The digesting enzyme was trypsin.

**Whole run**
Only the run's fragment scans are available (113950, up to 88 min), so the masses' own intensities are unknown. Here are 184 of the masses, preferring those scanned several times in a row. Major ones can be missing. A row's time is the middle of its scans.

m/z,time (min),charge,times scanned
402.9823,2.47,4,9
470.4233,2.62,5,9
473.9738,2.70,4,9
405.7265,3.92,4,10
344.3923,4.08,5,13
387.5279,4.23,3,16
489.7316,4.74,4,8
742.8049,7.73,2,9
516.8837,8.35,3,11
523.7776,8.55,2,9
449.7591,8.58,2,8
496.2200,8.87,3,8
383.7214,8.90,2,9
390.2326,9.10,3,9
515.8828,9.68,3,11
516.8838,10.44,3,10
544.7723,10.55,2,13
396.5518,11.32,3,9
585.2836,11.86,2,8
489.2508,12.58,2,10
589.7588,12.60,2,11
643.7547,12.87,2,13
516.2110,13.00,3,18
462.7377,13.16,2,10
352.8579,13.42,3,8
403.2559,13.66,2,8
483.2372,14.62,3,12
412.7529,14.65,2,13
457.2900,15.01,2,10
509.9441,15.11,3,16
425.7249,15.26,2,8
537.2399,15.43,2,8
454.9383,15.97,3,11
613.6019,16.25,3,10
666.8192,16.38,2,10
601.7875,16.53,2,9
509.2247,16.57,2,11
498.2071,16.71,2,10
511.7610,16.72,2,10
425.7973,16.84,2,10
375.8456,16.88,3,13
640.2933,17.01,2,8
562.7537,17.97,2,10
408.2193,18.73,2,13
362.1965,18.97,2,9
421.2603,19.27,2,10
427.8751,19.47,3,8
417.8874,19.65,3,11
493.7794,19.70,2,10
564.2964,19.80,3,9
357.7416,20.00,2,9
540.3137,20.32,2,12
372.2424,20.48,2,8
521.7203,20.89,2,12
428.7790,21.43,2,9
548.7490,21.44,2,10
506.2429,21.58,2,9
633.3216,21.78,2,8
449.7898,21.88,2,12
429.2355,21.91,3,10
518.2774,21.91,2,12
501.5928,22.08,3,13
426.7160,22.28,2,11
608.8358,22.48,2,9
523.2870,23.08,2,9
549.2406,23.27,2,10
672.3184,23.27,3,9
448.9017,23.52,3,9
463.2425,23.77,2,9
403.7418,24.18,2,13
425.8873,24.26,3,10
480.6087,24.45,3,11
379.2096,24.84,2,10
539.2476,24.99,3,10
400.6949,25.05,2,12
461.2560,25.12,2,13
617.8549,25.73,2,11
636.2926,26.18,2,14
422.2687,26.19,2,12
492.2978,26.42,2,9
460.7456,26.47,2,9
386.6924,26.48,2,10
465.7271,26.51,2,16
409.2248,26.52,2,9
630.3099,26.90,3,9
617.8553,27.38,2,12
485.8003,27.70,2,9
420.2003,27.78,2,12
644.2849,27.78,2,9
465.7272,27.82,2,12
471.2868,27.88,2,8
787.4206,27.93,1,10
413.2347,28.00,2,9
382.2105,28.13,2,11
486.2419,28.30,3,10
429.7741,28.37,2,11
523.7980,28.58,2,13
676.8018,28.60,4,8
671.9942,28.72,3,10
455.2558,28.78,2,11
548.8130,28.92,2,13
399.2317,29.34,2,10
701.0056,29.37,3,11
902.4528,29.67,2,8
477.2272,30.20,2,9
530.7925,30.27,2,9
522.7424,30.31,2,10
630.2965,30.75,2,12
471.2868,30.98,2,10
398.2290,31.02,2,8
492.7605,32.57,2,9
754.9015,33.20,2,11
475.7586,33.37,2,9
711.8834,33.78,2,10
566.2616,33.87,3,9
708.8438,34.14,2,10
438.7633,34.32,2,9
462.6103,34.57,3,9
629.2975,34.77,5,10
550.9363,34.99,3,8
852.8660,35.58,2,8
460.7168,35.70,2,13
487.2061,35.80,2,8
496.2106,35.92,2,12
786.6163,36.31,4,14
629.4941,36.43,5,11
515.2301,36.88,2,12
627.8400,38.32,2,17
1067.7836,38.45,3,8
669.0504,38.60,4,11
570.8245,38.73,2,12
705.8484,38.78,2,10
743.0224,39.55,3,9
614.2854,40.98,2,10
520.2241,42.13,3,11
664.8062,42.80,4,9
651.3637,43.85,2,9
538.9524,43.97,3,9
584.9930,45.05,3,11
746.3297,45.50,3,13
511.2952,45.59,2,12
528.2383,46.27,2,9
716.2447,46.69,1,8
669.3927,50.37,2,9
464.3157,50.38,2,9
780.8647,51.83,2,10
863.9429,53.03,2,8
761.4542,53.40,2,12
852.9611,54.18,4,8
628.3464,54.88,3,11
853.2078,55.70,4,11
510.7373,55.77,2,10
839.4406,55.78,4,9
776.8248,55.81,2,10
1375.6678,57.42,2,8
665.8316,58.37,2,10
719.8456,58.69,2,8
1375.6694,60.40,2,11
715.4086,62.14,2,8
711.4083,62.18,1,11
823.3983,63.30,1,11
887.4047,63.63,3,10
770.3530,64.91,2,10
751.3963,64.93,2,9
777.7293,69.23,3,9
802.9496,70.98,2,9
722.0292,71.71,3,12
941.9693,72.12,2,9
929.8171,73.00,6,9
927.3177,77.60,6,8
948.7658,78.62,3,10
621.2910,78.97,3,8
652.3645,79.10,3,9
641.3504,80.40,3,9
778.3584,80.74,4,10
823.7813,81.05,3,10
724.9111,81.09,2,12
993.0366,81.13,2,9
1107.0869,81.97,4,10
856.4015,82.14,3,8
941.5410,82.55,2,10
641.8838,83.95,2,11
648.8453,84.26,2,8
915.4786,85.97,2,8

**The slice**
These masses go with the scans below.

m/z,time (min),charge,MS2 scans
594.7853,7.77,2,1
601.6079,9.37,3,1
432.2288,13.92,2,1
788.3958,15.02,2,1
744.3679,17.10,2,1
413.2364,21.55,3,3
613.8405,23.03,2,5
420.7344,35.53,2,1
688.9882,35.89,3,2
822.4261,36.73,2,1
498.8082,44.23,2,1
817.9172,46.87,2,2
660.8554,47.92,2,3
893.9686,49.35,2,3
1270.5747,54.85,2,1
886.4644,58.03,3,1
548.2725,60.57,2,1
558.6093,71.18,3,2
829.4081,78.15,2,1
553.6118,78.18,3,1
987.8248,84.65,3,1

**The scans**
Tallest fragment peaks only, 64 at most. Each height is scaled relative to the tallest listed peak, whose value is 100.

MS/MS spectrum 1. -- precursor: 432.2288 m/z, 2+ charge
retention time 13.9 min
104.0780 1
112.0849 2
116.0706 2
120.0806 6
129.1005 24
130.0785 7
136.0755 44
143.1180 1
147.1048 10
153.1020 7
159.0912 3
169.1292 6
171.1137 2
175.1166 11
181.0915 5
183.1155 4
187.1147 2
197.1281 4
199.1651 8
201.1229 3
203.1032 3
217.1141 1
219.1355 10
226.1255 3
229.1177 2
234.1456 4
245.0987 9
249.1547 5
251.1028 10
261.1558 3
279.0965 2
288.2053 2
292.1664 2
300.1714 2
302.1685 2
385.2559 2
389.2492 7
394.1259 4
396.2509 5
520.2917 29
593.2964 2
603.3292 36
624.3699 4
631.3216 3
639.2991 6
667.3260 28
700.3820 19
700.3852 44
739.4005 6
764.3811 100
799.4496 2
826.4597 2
Interpretation: VPM(+15.99)MTLR, 98%
Annotated peaks: 764.3811 = y6; 603.3292 = y5-CH4SO; 520.2917 = y4; 667.3260 = y5; 700.3820 = y6-CH4SO; 175.1166 = y1; 389.2492 = y3; 197.1281 = b2; 288.2053 = y2

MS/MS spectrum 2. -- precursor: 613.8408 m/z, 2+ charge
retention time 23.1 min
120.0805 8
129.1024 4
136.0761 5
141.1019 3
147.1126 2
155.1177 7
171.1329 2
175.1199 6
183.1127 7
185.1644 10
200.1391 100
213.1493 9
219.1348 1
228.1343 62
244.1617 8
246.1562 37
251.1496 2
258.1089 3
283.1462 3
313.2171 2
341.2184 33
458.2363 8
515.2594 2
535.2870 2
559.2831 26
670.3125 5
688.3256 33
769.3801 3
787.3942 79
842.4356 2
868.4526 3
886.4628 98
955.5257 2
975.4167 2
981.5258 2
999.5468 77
Interpretation: NIIVVETPDAR, 99%
Annotated peaks: 200.1391 = a2; 886.4628 = y8; 787.3942 = y7; 999.5468 = y9; 228.1343 = b2; 246.1562 = y2; 688.3256 = y6; 341.2184 = b3; 559.2831 = y5; 458.2363 = y4; 175.1199 = y1; 670.3125 = y6-H2O; 868.4526 = y8-H2O; 769.3801 = y7-H2O; 981.5258 = b9

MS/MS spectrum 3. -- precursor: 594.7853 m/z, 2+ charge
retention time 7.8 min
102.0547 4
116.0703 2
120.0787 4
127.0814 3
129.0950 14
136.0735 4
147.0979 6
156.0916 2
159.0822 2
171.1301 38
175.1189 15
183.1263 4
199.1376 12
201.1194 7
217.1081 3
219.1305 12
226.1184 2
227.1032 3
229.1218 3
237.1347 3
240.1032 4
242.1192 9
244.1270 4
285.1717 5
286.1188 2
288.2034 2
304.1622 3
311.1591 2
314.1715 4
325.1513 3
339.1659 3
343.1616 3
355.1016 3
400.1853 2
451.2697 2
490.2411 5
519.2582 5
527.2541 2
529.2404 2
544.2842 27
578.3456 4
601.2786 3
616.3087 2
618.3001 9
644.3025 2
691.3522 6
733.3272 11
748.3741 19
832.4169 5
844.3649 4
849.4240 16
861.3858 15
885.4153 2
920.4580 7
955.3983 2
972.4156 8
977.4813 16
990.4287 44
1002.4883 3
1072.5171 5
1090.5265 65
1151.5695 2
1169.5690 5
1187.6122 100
Interpretation: VVEQDQWER, 99%
Annotated peaks: 990.4287 = y7; 175.1189 = y1; 861.3858 = y6; 733.3272 = y5; 618.3001 = y4; 972.4156 = y7-H2O; 490.2411 = y3; 844.3649 = y6-NH3; 102.0547 = imm E; 304.1622 = y2; 601.2786 = y4-NH3; 885.4153 = b7

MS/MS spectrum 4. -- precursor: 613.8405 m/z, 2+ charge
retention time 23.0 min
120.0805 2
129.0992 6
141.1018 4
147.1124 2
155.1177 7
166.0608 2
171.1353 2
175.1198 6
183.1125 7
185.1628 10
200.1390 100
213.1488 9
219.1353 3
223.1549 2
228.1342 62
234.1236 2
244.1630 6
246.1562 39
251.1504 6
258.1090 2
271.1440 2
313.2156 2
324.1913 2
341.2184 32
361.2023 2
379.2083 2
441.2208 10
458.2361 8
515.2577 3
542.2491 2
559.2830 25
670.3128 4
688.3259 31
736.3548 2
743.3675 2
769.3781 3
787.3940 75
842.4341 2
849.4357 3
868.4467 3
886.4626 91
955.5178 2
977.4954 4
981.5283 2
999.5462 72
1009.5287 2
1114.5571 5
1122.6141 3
Same precursor as scan 2 and at about the same time. Shared peaks include scan 2's y1, y2, y4, y5, y6, y7, y8 and y9.
Interpretation: NIIVVETPDAR, 99%
Annotated peaks: 200.1390 = a2; 886.4626 = y8; 787.3940 = y7; 999.5462 = y9; 228.1342 = b2; 246.1562 = y2; 341.2184 = b3; 688.3259 = y6; 559.2830 = y5; 458.2361 = y4; 175.1198 = y1; 670.3128 = y6-H2O; 769.3781 = y7-H2O; 868.4467 = y8-H2O; 981.5283 = b9; 324.1913 = b3-NH3
Looks chimeric with: LHQLEDMLTK/2 at m/z 614.32, with 147.1124 = y1; 251.1504 = b2; 379.2083 = b3; 736.3548 = y6; 849.4357 = y7; 977.4954 = y8; 1114.5571 = y9

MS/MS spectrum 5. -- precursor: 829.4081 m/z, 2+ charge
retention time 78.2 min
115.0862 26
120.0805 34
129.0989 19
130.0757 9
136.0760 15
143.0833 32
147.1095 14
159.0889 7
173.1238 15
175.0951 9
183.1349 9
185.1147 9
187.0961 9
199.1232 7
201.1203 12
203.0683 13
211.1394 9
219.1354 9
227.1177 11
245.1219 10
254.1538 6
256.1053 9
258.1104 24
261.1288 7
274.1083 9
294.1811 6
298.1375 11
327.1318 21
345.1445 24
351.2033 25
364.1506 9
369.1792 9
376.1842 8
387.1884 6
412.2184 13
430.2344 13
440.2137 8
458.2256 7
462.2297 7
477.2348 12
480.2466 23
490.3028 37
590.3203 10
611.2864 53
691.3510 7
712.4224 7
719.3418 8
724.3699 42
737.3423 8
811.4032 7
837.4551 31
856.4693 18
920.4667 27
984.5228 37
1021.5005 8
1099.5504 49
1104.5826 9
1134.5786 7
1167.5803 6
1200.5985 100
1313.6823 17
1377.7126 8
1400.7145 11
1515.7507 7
Interpretation: AADSLTDFLIMEGFK, 99%
Annotated peaks: 1200.5985 = y10; 611.2864 = y5; 1099.5504 = y9; 724.3699 = y6; 984.5228 = y8; 120.0805 = imm F; 143.0833 = b2; 837.4551 = y7; 115.0862 = a2; 351.2033 = y3; 345.1445 = b4; 258.1104 = b3; 480.2466 = y4; 327.1318 = b4-H2O; 1313.6823 = y11; 203.0683 = internal DS; 477.2348 = internal LTDF; 1400.7145 = y12; 364.1506 = internal TDF; 440.2137 = b5-H2O; 376.1842 = internal DFL; 1515.7507 = y13; 458.2256 = b5; 387.1884 = internal ADSL; 294.1811 = y2

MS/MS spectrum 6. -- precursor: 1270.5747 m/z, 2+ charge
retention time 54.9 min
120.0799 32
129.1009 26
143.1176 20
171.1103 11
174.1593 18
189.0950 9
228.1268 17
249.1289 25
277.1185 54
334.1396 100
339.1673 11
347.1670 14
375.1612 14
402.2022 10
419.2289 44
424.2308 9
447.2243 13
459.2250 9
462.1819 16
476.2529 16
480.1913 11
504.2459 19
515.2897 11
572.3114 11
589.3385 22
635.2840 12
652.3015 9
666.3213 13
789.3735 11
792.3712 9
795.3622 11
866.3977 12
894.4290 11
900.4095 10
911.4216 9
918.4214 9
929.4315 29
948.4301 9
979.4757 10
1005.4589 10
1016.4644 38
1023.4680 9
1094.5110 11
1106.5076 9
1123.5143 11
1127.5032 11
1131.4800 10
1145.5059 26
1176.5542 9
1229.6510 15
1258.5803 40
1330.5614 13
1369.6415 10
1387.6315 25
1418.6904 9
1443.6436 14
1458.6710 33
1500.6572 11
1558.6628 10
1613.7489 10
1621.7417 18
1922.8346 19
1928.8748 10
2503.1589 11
Interpretation: unknown

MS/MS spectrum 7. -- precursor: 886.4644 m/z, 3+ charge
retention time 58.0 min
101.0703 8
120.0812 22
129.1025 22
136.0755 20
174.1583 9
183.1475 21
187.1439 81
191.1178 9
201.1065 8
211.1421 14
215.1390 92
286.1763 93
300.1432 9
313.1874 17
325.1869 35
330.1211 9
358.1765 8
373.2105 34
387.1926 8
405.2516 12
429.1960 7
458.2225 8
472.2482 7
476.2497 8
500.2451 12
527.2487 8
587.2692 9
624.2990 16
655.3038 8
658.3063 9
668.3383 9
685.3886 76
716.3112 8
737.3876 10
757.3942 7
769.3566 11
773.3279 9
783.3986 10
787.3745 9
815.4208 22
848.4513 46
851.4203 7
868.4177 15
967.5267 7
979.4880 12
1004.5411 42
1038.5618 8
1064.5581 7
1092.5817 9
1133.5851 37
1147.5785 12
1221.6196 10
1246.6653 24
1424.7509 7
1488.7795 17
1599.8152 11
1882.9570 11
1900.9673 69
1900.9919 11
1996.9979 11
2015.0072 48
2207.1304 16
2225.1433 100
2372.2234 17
Interpretation: TLAFPINPSDINQLEGVYPSKPEK, 99%
Annotated peaks: 2225.1433 = y20; 286.1763 = b3; 215.1390 = b2; 187.1439 = a2; 685.3886 = y6; 1900.9673 = y17; 2015.0072 = y18; 848.4513 = y7; 1004.5411 = y9; 1133.5851 = y10; 325.1869 = internal PIN; 373.2105 = y3; 1246.6653 = y11; 129.1025 = y1-H2O; 120.0812 = imm F; 183.1475 = internal PI-CO; 136.0755 = imm Y; 313.1874 = internal PSK; 2372.2234 = y21; 1488.7795 = y13; 2207.1304 = y20-H2O; 624.2990 = internal PINPSD; 211.1421 = internal PI; 1996.9979 = y18-H2O; 1882.9570 = y17-H2O; 476.2497 = internal YPSK; 101.0703 = imm Q; 655.3038 = internal PSDINQ; 527.2487 = internal PSDIN; 1064.5581 = y19(2+)

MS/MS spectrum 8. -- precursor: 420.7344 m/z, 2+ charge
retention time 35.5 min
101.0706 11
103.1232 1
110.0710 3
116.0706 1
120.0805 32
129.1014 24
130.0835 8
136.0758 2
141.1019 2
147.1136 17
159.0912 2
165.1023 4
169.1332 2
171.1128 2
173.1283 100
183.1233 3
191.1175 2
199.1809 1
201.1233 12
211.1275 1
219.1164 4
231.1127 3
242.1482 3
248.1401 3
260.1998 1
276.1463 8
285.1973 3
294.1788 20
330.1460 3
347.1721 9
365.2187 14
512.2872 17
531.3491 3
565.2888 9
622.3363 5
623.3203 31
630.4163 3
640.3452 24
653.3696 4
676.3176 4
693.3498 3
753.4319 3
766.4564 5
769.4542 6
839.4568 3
Interpretation: SLQFAFK, 99%
Annotated peaks: 173.1283 = a2; 120.0805 = imm F; 623.3203 = y5-NH3; 129.1014 = y1-H2O; 640.3452 = y5; 294.1788 = y2; 147.1136 = y1; 512.2872 = y4; 365.2187 = y3; 201.1233 = b2; 101.0706 = imm Q; 347.1721 = internal QFA; 753.4319 = y6; 242.1482 = internal LQ

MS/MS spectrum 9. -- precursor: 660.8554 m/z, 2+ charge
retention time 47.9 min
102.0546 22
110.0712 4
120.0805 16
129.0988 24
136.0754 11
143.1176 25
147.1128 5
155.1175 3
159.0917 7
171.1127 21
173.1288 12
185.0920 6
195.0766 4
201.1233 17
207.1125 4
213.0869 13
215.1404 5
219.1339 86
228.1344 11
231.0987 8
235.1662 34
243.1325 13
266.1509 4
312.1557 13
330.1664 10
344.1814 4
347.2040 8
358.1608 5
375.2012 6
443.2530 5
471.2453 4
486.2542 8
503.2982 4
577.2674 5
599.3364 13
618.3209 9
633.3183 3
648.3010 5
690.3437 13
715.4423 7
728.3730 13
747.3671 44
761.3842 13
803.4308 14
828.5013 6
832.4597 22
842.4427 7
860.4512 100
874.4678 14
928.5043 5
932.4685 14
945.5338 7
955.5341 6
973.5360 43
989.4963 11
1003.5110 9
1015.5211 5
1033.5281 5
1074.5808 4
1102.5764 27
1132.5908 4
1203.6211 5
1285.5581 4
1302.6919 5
Interpretation: VAGFKDEILETV, 99%
Annotated peaks: 860.4512 = b8; 219.1339 = y2; 747.3671 = b7; 973.5360 = b9; 1102.5764 = b10; 143.1176 = a2; 832.4597 = a8; 102.0546 = imm E; 171.1127 = b2; 201.1233 = y2-H2O; 120.0805 = imm F; 213.0869 = internal ET-H2O; 243.1325 = internal EI; 228.1344 = b3; 330.1664 = y3-H2O; 618.3209 = b6; 486.2542 = internal KDEI; 231.0987 = internal ET; 945.5338 = a9; 842.4427 = b8-H2O; 375.2012 = b4; 358.1608 = internal DEI; 928.5043 = y8-H2O; 443.2530 = y4-H2O; 1203.6211 = b11; 215.1404 = internal EI-CO; 1132.5908 = y10-H2O; 503.2982 = b5; 1074.5808 = a10; 471.2453 = internal DEIL; 344.1814 = internal LET

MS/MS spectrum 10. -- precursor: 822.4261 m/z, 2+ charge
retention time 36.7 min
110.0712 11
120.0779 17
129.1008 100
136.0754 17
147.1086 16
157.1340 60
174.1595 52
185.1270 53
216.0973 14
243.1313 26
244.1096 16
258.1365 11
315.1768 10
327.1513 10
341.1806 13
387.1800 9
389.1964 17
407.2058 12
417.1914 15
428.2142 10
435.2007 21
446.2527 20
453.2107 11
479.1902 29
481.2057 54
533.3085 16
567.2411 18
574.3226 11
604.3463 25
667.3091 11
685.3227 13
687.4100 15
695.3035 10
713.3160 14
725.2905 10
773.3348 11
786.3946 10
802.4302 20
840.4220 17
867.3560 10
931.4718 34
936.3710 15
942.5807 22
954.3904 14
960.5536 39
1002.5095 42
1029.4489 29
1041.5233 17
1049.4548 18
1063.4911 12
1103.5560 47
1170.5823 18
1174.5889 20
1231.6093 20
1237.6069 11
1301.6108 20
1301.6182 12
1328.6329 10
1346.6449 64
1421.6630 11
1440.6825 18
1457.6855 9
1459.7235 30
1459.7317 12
Interpretation: AILDGATAEDLQAVEK, 99%
Annotated peaks: 129.1008 = y1-H2O; 1346.6449 = y13; 157.1340 = a2; 185.1270 = b2; 1103.5560 = y10; 1002.5095 = y9; 931.4718 = y8; 1459.7235 = y14; 1174.5889 = y11; 802.4302 = y7; 446.2527 = y4; 1231.6093 = y12; 687.4100 = y6; 574.3226 = y5; 428.2142 = internal DLQA; 1328.6329 = y13-H2O

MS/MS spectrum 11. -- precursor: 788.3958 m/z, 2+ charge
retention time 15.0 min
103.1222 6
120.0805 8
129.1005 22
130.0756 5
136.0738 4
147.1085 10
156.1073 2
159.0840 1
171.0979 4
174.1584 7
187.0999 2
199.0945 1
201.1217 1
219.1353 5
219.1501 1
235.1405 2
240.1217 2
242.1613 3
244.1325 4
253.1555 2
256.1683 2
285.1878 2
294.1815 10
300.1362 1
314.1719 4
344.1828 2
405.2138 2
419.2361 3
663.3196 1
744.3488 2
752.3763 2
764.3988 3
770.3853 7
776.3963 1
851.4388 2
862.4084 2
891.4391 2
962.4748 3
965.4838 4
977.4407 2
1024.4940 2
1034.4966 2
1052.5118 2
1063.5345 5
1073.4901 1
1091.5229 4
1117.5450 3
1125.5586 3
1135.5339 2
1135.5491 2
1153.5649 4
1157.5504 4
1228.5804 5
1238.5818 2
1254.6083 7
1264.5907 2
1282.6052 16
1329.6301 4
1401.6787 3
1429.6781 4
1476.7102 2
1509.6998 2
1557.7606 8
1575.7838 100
Interpretation: YVRPTFSNSTEFK, 99%
Annotated peaks: 1575.7838 = parent; 129.1005 = y1-H2O; 1282.6052 = b11; 294.1815 = y2; 120.0805 = imm F; 1254.6083 = a11; 136.0738 = imm Y; 1157.5504 = y10; 1429.6781 = b12; 965.4838 = b8; 1153.5649 = b10; 419.2361 = b3; 1401.6787 = a12; 764.3988 = b6; 1052.5118 = b9; 1264.5907 = b11-H2O; 235.1405 = a2; 405.2138 = y3-H2O; 1135.5491 = b10-H2O; 851.4388 = b7; 1034.4966 = b9-H2O

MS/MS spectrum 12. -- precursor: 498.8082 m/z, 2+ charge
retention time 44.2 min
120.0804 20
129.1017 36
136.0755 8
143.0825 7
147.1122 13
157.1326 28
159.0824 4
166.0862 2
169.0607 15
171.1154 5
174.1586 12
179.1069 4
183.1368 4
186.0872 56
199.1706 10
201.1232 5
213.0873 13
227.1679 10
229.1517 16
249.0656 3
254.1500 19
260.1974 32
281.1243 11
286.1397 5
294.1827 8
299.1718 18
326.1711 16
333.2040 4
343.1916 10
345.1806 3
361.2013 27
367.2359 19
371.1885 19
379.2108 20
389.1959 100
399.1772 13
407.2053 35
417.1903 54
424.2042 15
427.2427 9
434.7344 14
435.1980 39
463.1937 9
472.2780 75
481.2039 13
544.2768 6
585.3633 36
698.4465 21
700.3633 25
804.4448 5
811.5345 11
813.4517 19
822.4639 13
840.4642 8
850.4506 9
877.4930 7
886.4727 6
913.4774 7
Interpretation: ANLLIPDIK, 99%
Annotated peaks: 472.2780 = y4; 186.0872 = b2; 129.1017 = y1-H2O; 585.3633 = y5; 260.1974 = y2; 698.4465 = y6; 299.1718 = b3; 326.1711 = internal IPD; 169.0607 = b2-NH3; 147.1122 = y1; 811.5345 = y7

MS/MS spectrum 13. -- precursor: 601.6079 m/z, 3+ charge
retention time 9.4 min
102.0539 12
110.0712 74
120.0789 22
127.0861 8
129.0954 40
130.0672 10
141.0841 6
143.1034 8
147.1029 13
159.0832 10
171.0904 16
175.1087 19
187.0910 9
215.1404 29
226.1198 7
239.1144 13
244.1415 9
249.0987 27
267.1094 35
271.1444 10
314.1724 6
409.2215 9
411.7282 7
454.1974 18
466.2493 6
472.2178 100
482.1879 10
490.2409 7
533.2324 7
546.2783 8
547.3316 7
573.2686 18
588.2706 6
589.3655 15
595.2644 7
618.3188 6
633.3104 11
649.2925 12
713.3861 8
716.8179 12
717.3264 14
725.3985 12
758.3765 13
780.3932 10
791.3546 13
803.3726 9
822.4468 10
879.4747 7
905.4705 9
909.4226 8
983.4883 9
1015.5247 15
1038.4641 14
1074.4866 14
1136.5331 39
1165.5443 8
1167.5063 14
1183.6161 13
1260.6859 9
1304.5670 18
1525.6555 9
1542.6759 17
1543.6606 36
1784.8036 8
Interpretation: EIQGAHEEEFSHFSR, 99%
Annotated peaks: 110.0712 = imm H; 1543.6606 = y13-NH3; 215.1404 = a2; 120.0789 = imm F; 1304.5670 = y10; 1542.6759 = y13-H2O; 1038.4641 = y8; 1167.5063 = y9; 102.0539 = a1; 716.8179 = y12(2+); 633.3104 = y5; 244.1415 = y2-H2O; 409.2215 = y3; 909.4226 = y7; 546.2783 = y4

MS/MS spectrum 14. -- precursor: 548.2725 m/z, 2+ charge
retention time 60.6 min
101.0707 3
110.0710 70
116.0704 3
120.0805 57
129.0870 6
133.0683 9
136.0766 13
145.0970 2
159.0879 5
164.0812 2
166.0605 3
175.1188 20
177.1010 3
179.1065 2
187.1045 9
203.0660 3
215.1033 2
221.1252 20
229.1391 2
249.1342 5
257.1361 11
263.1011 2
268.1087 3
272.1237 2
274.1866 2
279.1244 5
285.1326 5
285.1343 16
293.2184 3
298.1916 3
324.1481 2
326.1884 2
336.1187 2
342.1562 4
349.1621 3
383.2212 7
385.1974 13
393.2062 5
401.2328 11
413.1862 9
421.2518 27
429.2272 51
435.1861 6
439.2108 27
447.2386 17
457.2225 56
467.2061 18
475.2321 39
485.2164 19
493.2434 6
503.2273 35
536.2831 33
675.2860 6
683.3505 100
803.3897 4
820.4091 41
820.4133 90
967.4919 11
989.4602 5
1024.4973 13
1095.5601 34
Interpretation: AGFHFDFVR, 99%
Annotated peaks: 683.3505 = y5; 110.0710 = imm H; 120.0805 = imm F; 820.4091 = y6; 475.2321 = y7-H2O(2+); 536.2831 = y4; 421.2518 = y3; 175.1188 = y1; 285.1343 = internal FH; 1024.4973 = y8; 675.2860 = b6; 342.1562 = internal GFH; 803.3897 = y6-NH3; 101.0707 = a2; 263.1011 = internal FD; 274.1866 = y2

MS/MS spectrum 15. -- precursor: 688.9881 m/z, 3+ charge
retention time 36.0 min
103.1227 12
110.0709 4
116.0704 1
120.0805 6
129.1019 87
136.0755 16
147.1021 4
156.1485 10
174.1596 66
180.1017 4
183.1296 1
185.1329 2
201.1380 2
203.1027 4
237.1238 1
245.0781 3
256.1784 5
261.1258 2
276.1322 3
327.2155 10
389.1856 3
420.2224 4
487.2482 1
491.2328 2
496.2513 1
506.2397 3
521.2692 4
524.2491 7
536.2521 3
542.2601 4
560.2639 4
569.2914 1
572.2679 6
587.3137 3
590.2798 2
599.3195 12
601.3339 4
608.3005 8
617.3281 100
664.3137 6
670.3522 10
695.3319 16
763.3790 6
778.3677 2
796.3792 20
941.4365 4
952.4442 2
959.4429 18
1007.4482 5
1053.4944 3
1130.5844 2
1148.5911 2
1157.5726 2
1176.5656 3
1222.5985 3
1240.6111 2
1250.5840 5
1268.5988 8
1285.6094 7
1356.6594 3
Interpretation: LM(+15.99)QFAGVEDVYTSSTGSTR, 99%
Annotated peaks: 796.3792 = y8; 959.4429 = y9; 136.0755 = imm Y; 695.3319 = y7; 608.3005 = y6; 664.3137 = b6; 763.3790 = b7; 120.0805 = imm F; 1007.4482 = b9; 941.4365 = y9-H2O; 521.2692 = y5; 420.2224 = y4; 536.2521 = b4; 276.1322 = internal FAG; 389.1856 = b3; 778.3677 = y8-H2O; 261.1258 = b2

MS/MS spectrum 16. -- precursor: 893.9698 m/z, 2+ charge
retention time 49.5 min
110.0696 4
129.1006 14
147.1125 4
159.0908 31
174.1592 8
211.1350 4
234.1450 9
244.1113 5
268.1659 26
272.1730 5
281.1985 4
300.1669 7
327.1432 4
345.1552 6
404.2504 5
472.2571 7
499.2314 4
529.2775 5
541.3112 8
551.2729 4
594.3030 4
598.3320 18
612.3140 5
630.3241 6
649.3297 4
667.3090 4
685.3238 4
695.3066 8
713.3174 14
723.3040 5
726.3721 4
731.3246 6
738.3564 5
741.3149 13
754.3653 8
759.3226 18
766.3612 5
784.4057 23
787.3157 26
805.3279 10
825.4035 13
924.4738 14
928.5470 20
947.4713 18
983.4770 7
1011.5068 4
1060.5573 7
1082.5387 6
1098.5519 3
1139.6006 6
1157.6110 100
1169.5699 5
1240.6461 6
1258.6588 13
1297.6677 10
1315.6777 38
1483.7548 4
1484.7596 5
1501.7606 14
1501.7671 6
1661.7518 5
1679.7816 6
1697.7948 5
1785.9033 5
Interpretation: ATIWGTPLYWGHAVSK, 99%
Annotated peaks: 1157.6110 = y10; 1315.6777 = y12; 159.0908 = imm W; 268.1659 = b3-H2O; 784.4057 = y7; 598.3320 = y6; 947.4713 = y8; 129.1006 = y1-H2O; 1501.7606 = y13; 1258.6588 = y11; 1297.6677 = y12-H2O; 234.1450 = y2; 541.3112 = y5; 754.3653 = internal PLYWGH; 1060.5573 = y9; 472.2571 = b4; 345.1552 = internal WGT; 1240.6461 = y11-H2O; 1139.6006 = y10-H2O; 630.3241 = b6; 612.3140 = b6-H2O; 529.2775 = b5; 404.2504 = y4; 1484.7596 = y13-H2O isotope; 1483.7548 = y13-H2O; 110.0696 = imm H; 147.1125 = y1; 327.1432 = internal WGT-H2O

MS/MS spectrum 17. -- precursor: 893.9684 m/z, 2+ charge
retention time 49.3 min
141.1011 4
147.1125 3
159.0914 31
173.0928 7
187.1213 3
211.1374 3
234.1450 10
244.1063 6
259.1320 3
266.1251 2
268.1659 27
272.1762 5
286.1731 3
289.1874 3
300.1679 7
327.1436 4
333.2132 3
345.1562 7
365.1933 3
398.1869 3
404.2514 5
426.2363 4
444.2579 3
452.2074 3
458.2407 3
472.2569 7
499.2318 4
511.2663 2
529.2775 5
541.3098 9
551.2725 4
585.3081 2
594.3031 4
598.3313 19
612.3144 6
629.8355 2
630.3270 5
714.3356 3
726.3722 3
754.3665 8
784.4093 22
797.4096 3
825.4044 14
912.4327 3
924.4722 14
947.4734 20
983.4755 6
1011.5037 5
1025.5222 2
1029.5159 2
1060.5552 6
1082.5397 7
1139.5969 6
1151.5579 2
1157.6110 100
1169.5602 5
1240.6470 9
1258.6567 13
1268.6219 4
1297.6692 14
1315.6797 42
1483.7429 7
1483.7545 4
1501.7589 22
Same precursor as scan 16 and at about the same time. Shared peaks include that scan's y6, y7, y8, y9, y10, y11, y12 and y13.
Interpretation: ATIWGTPLYWGHAVSK, 99%
Annotated peaks: 1157.6110 = y10; 1315.6797 = y12; 159.0914 = imm W; 268.1659 = b3-H2O; 784.4093 = y7; 1501.7589 = y13; 947.4734 = y8; 598.3313 = y6; 1297.6692 = y12-H2O; 1258.6567 = y11; 234.1450 = y2; 541.3098 = y5; 1240.6470 = y11-H2O; 754.3665 = internal PLYWGH; 472.2569 = b4; 345.1562 = internal WGT; 1483.7429 = y13-H2O; 173.0928 = b2; 1060.5552 = y9; 1139.5969 = y10-H2O; 244.1063 = internal WG; 612.3144 = b6-H2O; 404.2514 = y4; 630.3270 = b6; 529.2775 = b5; 327.1436 = internal WGT-H2O; 444.2579 = a4; 286.1731 = b3; 333.2132 = y3; 452.2074 = internal WGHA; 147.1125 = y1; 365.1933 = internal GHAV; 458.2407 = internal TIWG; 629.8355 = y11(2+); 511.2663 = b5-H2O; 266.1251 = internal GHA

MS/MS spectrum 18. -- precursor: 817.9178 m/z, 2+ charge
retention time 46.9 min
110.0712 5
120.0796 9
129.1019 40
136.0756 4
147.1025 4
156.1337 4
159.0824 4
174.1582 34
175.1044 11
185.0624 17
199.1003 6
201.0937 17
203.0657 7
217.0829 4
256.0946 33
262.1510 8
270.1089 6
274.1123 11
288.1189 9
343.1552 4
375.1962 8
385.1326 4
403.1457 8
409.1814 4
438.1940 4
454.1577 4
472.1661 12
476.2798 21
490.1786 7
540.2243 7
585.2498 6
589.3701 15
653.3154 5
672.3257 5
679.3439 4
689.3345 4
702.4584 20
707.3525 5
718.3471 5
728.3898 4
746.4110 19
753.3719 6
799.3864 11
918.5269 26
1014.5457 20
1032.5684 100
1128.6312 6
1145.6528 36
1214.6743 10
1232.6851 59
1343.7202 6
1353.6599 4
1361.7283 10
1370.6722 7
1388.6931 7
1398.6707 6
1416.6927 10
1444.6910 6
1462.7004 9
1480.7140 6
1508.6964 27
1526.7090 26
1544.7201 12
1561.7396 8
Interpretation: DSAESINTDIITLSR, 99%
Annotated peaks: 1032.5684 = y9; 1232.6851 = y11; 1145.6528 = y10; 256.0946 = b3-H2O; 918.5269 = y8; 476.2798 = y4; 589.3701 = y5; 472.1661 = b5-H2O; 1361.7283 = y12; 1214.6743 = y11-H2O; 288.1189 = internal SAE; 403.1457 = b4; 262.1510 = y2; 490.1786 = b5; 203.0657 = b2; 270.1089 = internal SAE-H2O; 1128.6312 = y10-NH3; 585.2498 = b6-H2O; 1343.7202 = y12-H2O; 385.1326 = b4-H2O; 217.0829 = internal ES

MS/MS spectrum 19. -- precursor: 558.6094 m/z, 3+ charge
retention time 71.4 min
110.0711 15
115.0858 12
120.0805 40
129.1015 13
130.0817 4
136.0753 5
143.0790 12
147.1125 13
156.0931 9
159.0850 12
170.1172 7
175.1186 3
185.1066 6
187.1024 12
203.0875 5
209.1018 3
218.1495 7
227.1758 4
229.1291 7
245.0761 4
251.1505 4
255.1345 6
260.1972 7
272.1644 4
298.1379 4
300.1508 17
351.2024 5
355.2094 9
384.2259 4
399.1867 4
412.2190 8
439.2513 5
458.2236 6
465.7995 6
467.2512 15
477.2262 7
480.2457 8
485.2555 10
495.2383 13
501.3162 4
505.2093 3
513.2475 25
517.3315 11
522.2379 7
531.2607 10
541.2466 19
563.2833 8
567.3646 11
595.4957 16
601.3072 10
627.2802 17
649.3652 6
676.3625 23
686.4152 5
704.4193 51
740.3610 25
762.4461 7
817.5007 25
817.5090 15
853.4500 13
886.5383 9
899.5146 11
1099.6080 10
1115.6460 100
Compared with scan 5, the neutral mass is about 16.00 Da heavier. Shared peaks include scan 5's b2, b5, y3 and y4. Shifted by that mass: scan 5's y5 to 627.2802, y6 to 740.3610, y7 to 853.4500.
Interpretation: AADSLTDFLIM(+15.99)EGFK, 99%
Annotated peaks: 120.0805 = imm F; 740.3610 = y6; 676.3625 = y6-CH4SO; 627.2802 = y5; 129.1015 = y1-H2O; 147.1125 = y1; 853.4500 = y7; 143.0790 = b2; 115.0858 = a2; 480.2457 = y4; 563.2833 = y5-CH4SO; 458.2236 = b5; 351.2024 = y3

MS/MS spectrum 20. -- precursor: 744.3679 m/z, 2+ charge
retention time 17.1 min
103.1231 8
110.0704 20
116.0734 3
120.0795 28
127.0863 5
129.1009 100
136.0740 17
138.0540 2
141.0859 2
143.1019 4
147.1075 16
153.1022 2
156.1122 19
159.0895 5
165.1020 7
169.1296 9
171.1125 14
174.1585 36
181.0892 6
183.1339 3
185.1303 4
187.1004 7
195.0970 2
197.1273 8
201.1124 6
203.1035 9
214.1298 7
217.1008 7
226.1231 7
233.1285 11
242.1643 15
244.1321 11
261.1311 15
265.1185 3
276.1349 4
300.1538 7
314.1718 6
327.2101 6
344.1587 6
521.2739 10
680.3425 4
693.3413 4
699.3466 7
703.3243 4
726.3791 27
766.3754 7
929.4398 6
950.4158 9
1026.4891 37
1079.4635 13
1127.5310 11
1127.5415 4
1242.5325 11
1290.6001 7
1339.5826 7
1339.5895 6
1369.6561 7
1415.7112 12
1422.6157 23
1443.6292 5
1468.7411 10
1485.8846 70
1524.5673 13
Interpretation: VPYTPYTGSPYNK isolated at M+1, 90%
Annotated peaks: 129.1009 = y1-H2O; 1026.4891 = y9; 136.0740 = imm Y; 244.1321 = y2-NH3; 521.2739 = y4; 197.1273 = b2; 766.3754 = y7; 1369.6561 = y12-H2O; 1290.6001 = y11; 929.4398 = y8; 1127.5415 = y10

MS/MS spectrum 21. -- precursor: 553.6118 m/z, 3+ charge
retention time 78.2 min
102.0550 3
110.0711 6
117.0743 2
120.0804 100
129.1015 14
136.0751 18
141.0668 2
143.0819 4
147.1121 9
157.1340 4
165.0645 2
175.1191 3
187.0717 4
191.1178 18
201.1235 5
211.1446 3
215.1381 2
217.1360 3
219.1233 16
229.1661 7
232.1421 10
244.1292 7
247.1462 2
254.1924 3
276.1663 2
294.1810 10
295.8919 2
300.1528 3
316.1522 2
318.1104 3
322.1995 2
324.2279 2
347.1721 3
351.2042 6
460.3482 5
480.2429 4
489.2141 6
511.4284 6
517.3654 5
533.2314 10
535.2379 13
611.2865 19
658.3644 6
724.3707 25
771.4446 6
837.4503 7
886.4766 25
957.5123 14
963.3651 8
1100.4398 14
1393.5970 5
Interpretation: AADSLTDFLIMEGFK isolated at M+1, 99%
Annotated peaks: 120.0804 = imm F; 724.3707 = y6; 611.2865 = y5; 129.1015 = y1-H2O; 294.1810 = y2; 147.1121 = y1; 837.4503 = y7; 351.2042 = y3; 480.2429 = y4; 143.0819 = b2; 318.1104 = internal MEG; 102.0550 = imm E; 316.1522 = internal DSL

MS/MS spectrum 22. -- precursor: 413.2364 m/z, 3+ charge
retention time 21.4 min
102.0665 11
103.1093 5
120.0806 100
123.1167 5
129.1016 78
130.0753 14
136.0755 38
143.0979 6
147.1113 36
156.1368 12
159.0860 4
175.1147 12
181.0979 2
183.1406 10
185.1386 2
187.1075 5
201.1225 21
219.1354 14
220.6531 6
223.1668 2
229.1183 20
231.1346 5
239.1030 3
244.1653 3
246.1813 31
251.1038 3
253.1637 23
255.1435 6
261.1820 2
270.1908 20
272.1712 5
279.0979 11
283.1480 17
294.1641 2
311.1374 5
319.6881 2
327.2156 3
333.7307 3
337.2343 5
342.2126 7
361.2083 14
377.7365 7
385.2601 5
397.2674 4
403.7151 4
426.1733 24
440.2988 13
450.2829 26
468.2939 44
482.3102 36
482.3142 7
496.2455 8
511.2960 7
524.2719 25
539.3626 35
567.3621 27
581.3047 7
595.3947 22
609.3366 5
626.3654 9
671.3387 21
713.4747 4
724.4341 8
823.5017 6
Interpretation: IRPTVFYDVK, 99%
Annotated peaks: 120.0806 = imm F; 129.1016 = y1-H2O; 468.2939 = b4; 136.0755 = imm Y; 147.1113 = y1; 539.3626 = a5; 246.1813 = y2; 567.3621 = b5; 450.2829 = b4-H2O; 524.2719 = y4; 253.1637 = b2-NH3; 201.1225 = internal TV; 671.3387 = y5; 270.1908 = b2; 361.2083 = y3; 440.2988 = a4; 279.0979 = internal YD; 311.1374 = internal FY; 251.1038 = internal YD-CO

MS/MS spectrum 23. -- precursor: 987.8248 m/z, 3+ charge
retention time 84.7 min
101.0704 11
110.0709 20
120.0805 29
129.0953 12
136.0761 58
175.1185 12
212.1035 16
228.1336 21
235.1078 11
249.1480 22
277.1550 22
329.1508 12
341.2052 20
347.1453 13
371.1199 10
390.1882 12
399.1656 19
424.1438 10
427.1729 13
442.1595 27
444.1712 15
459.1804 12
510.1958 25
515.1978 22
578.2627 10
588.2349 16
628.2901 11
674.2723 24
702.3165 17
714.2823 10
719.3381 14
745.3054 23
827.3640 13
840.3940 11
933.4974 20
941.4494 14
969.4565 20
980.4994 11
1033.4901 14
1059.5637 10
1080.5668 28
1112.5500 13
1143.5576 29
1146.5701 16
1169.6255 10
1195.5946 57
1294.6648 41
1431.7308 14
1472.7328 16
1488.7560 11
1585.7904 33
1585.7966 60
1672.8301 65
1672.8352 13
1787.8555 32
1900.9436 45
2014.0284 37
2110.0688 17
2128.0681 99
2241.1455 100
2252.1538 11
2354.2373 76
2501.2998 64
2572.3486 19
Interpretation: TDGNSFLVNLIDSPGHVDFSSEVTAALR, 90%
Annotated peaks: 2128.0681 = y20; 1672.8301 = y16; 1585.7966 = y15; 1195.5946 = y11; 1900.9436 = y18; 1294.6648 = y12; 2014.0284 = y19; 1787.8555 = y17; 120.0805 = imm F; 1080.5668 = y10; 110.0709 = imm H; 933.4974 = y9; 2110.0688 = y20-H2O; 941.4494 = b18(2+); 1431.7308 = y13; 175.1185 = y1; 1488.7560 = y14; 371.1199 = b4-NH3

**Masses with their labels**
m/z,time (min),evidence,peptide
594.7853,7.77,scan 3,VVEQDQWER
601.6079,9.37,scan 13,EIQGAHEEEFSHFSR
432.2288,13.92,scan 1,VPM(+15.99)MTLR
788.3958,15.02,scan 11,YVRPTFSNSTEFK
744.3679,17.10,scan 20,VPYTPYTGSPYNK isolated at M+1
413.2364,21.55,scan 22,IRPTVFYDVK
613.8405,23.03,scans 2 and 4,NIIVVETPDAR
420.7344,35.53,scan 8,SLQFAFK
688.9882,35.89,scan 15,LM(+15.99)QFAGVEDVYTSSTGSTR
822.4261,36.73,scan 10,AILDGATAEDLQAVEK
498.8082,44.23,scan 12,ANLLIPDIK
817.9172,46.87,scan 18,DSAESINTDIITLSR
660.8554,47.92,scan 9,VAGFKDEILETV
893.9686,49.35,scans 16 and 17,ATIWGTPLYWGHAVSK
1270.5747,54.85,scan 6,unknown
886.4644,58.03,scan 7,TLAFPINPSDINQLEGVYPSKPEK
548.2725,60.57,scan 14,AGFHFDFVR
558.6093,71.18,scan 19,AADSLTDFLIM(+15.99)EGFK
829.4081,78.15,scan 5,AADSLTDFLIMEGFK
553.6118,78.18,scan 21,AADSLTDFLIMEGFK isolated at M+1
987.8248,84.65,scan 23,TDGNSFLVNLIDSPGHVDFSSEVTAALR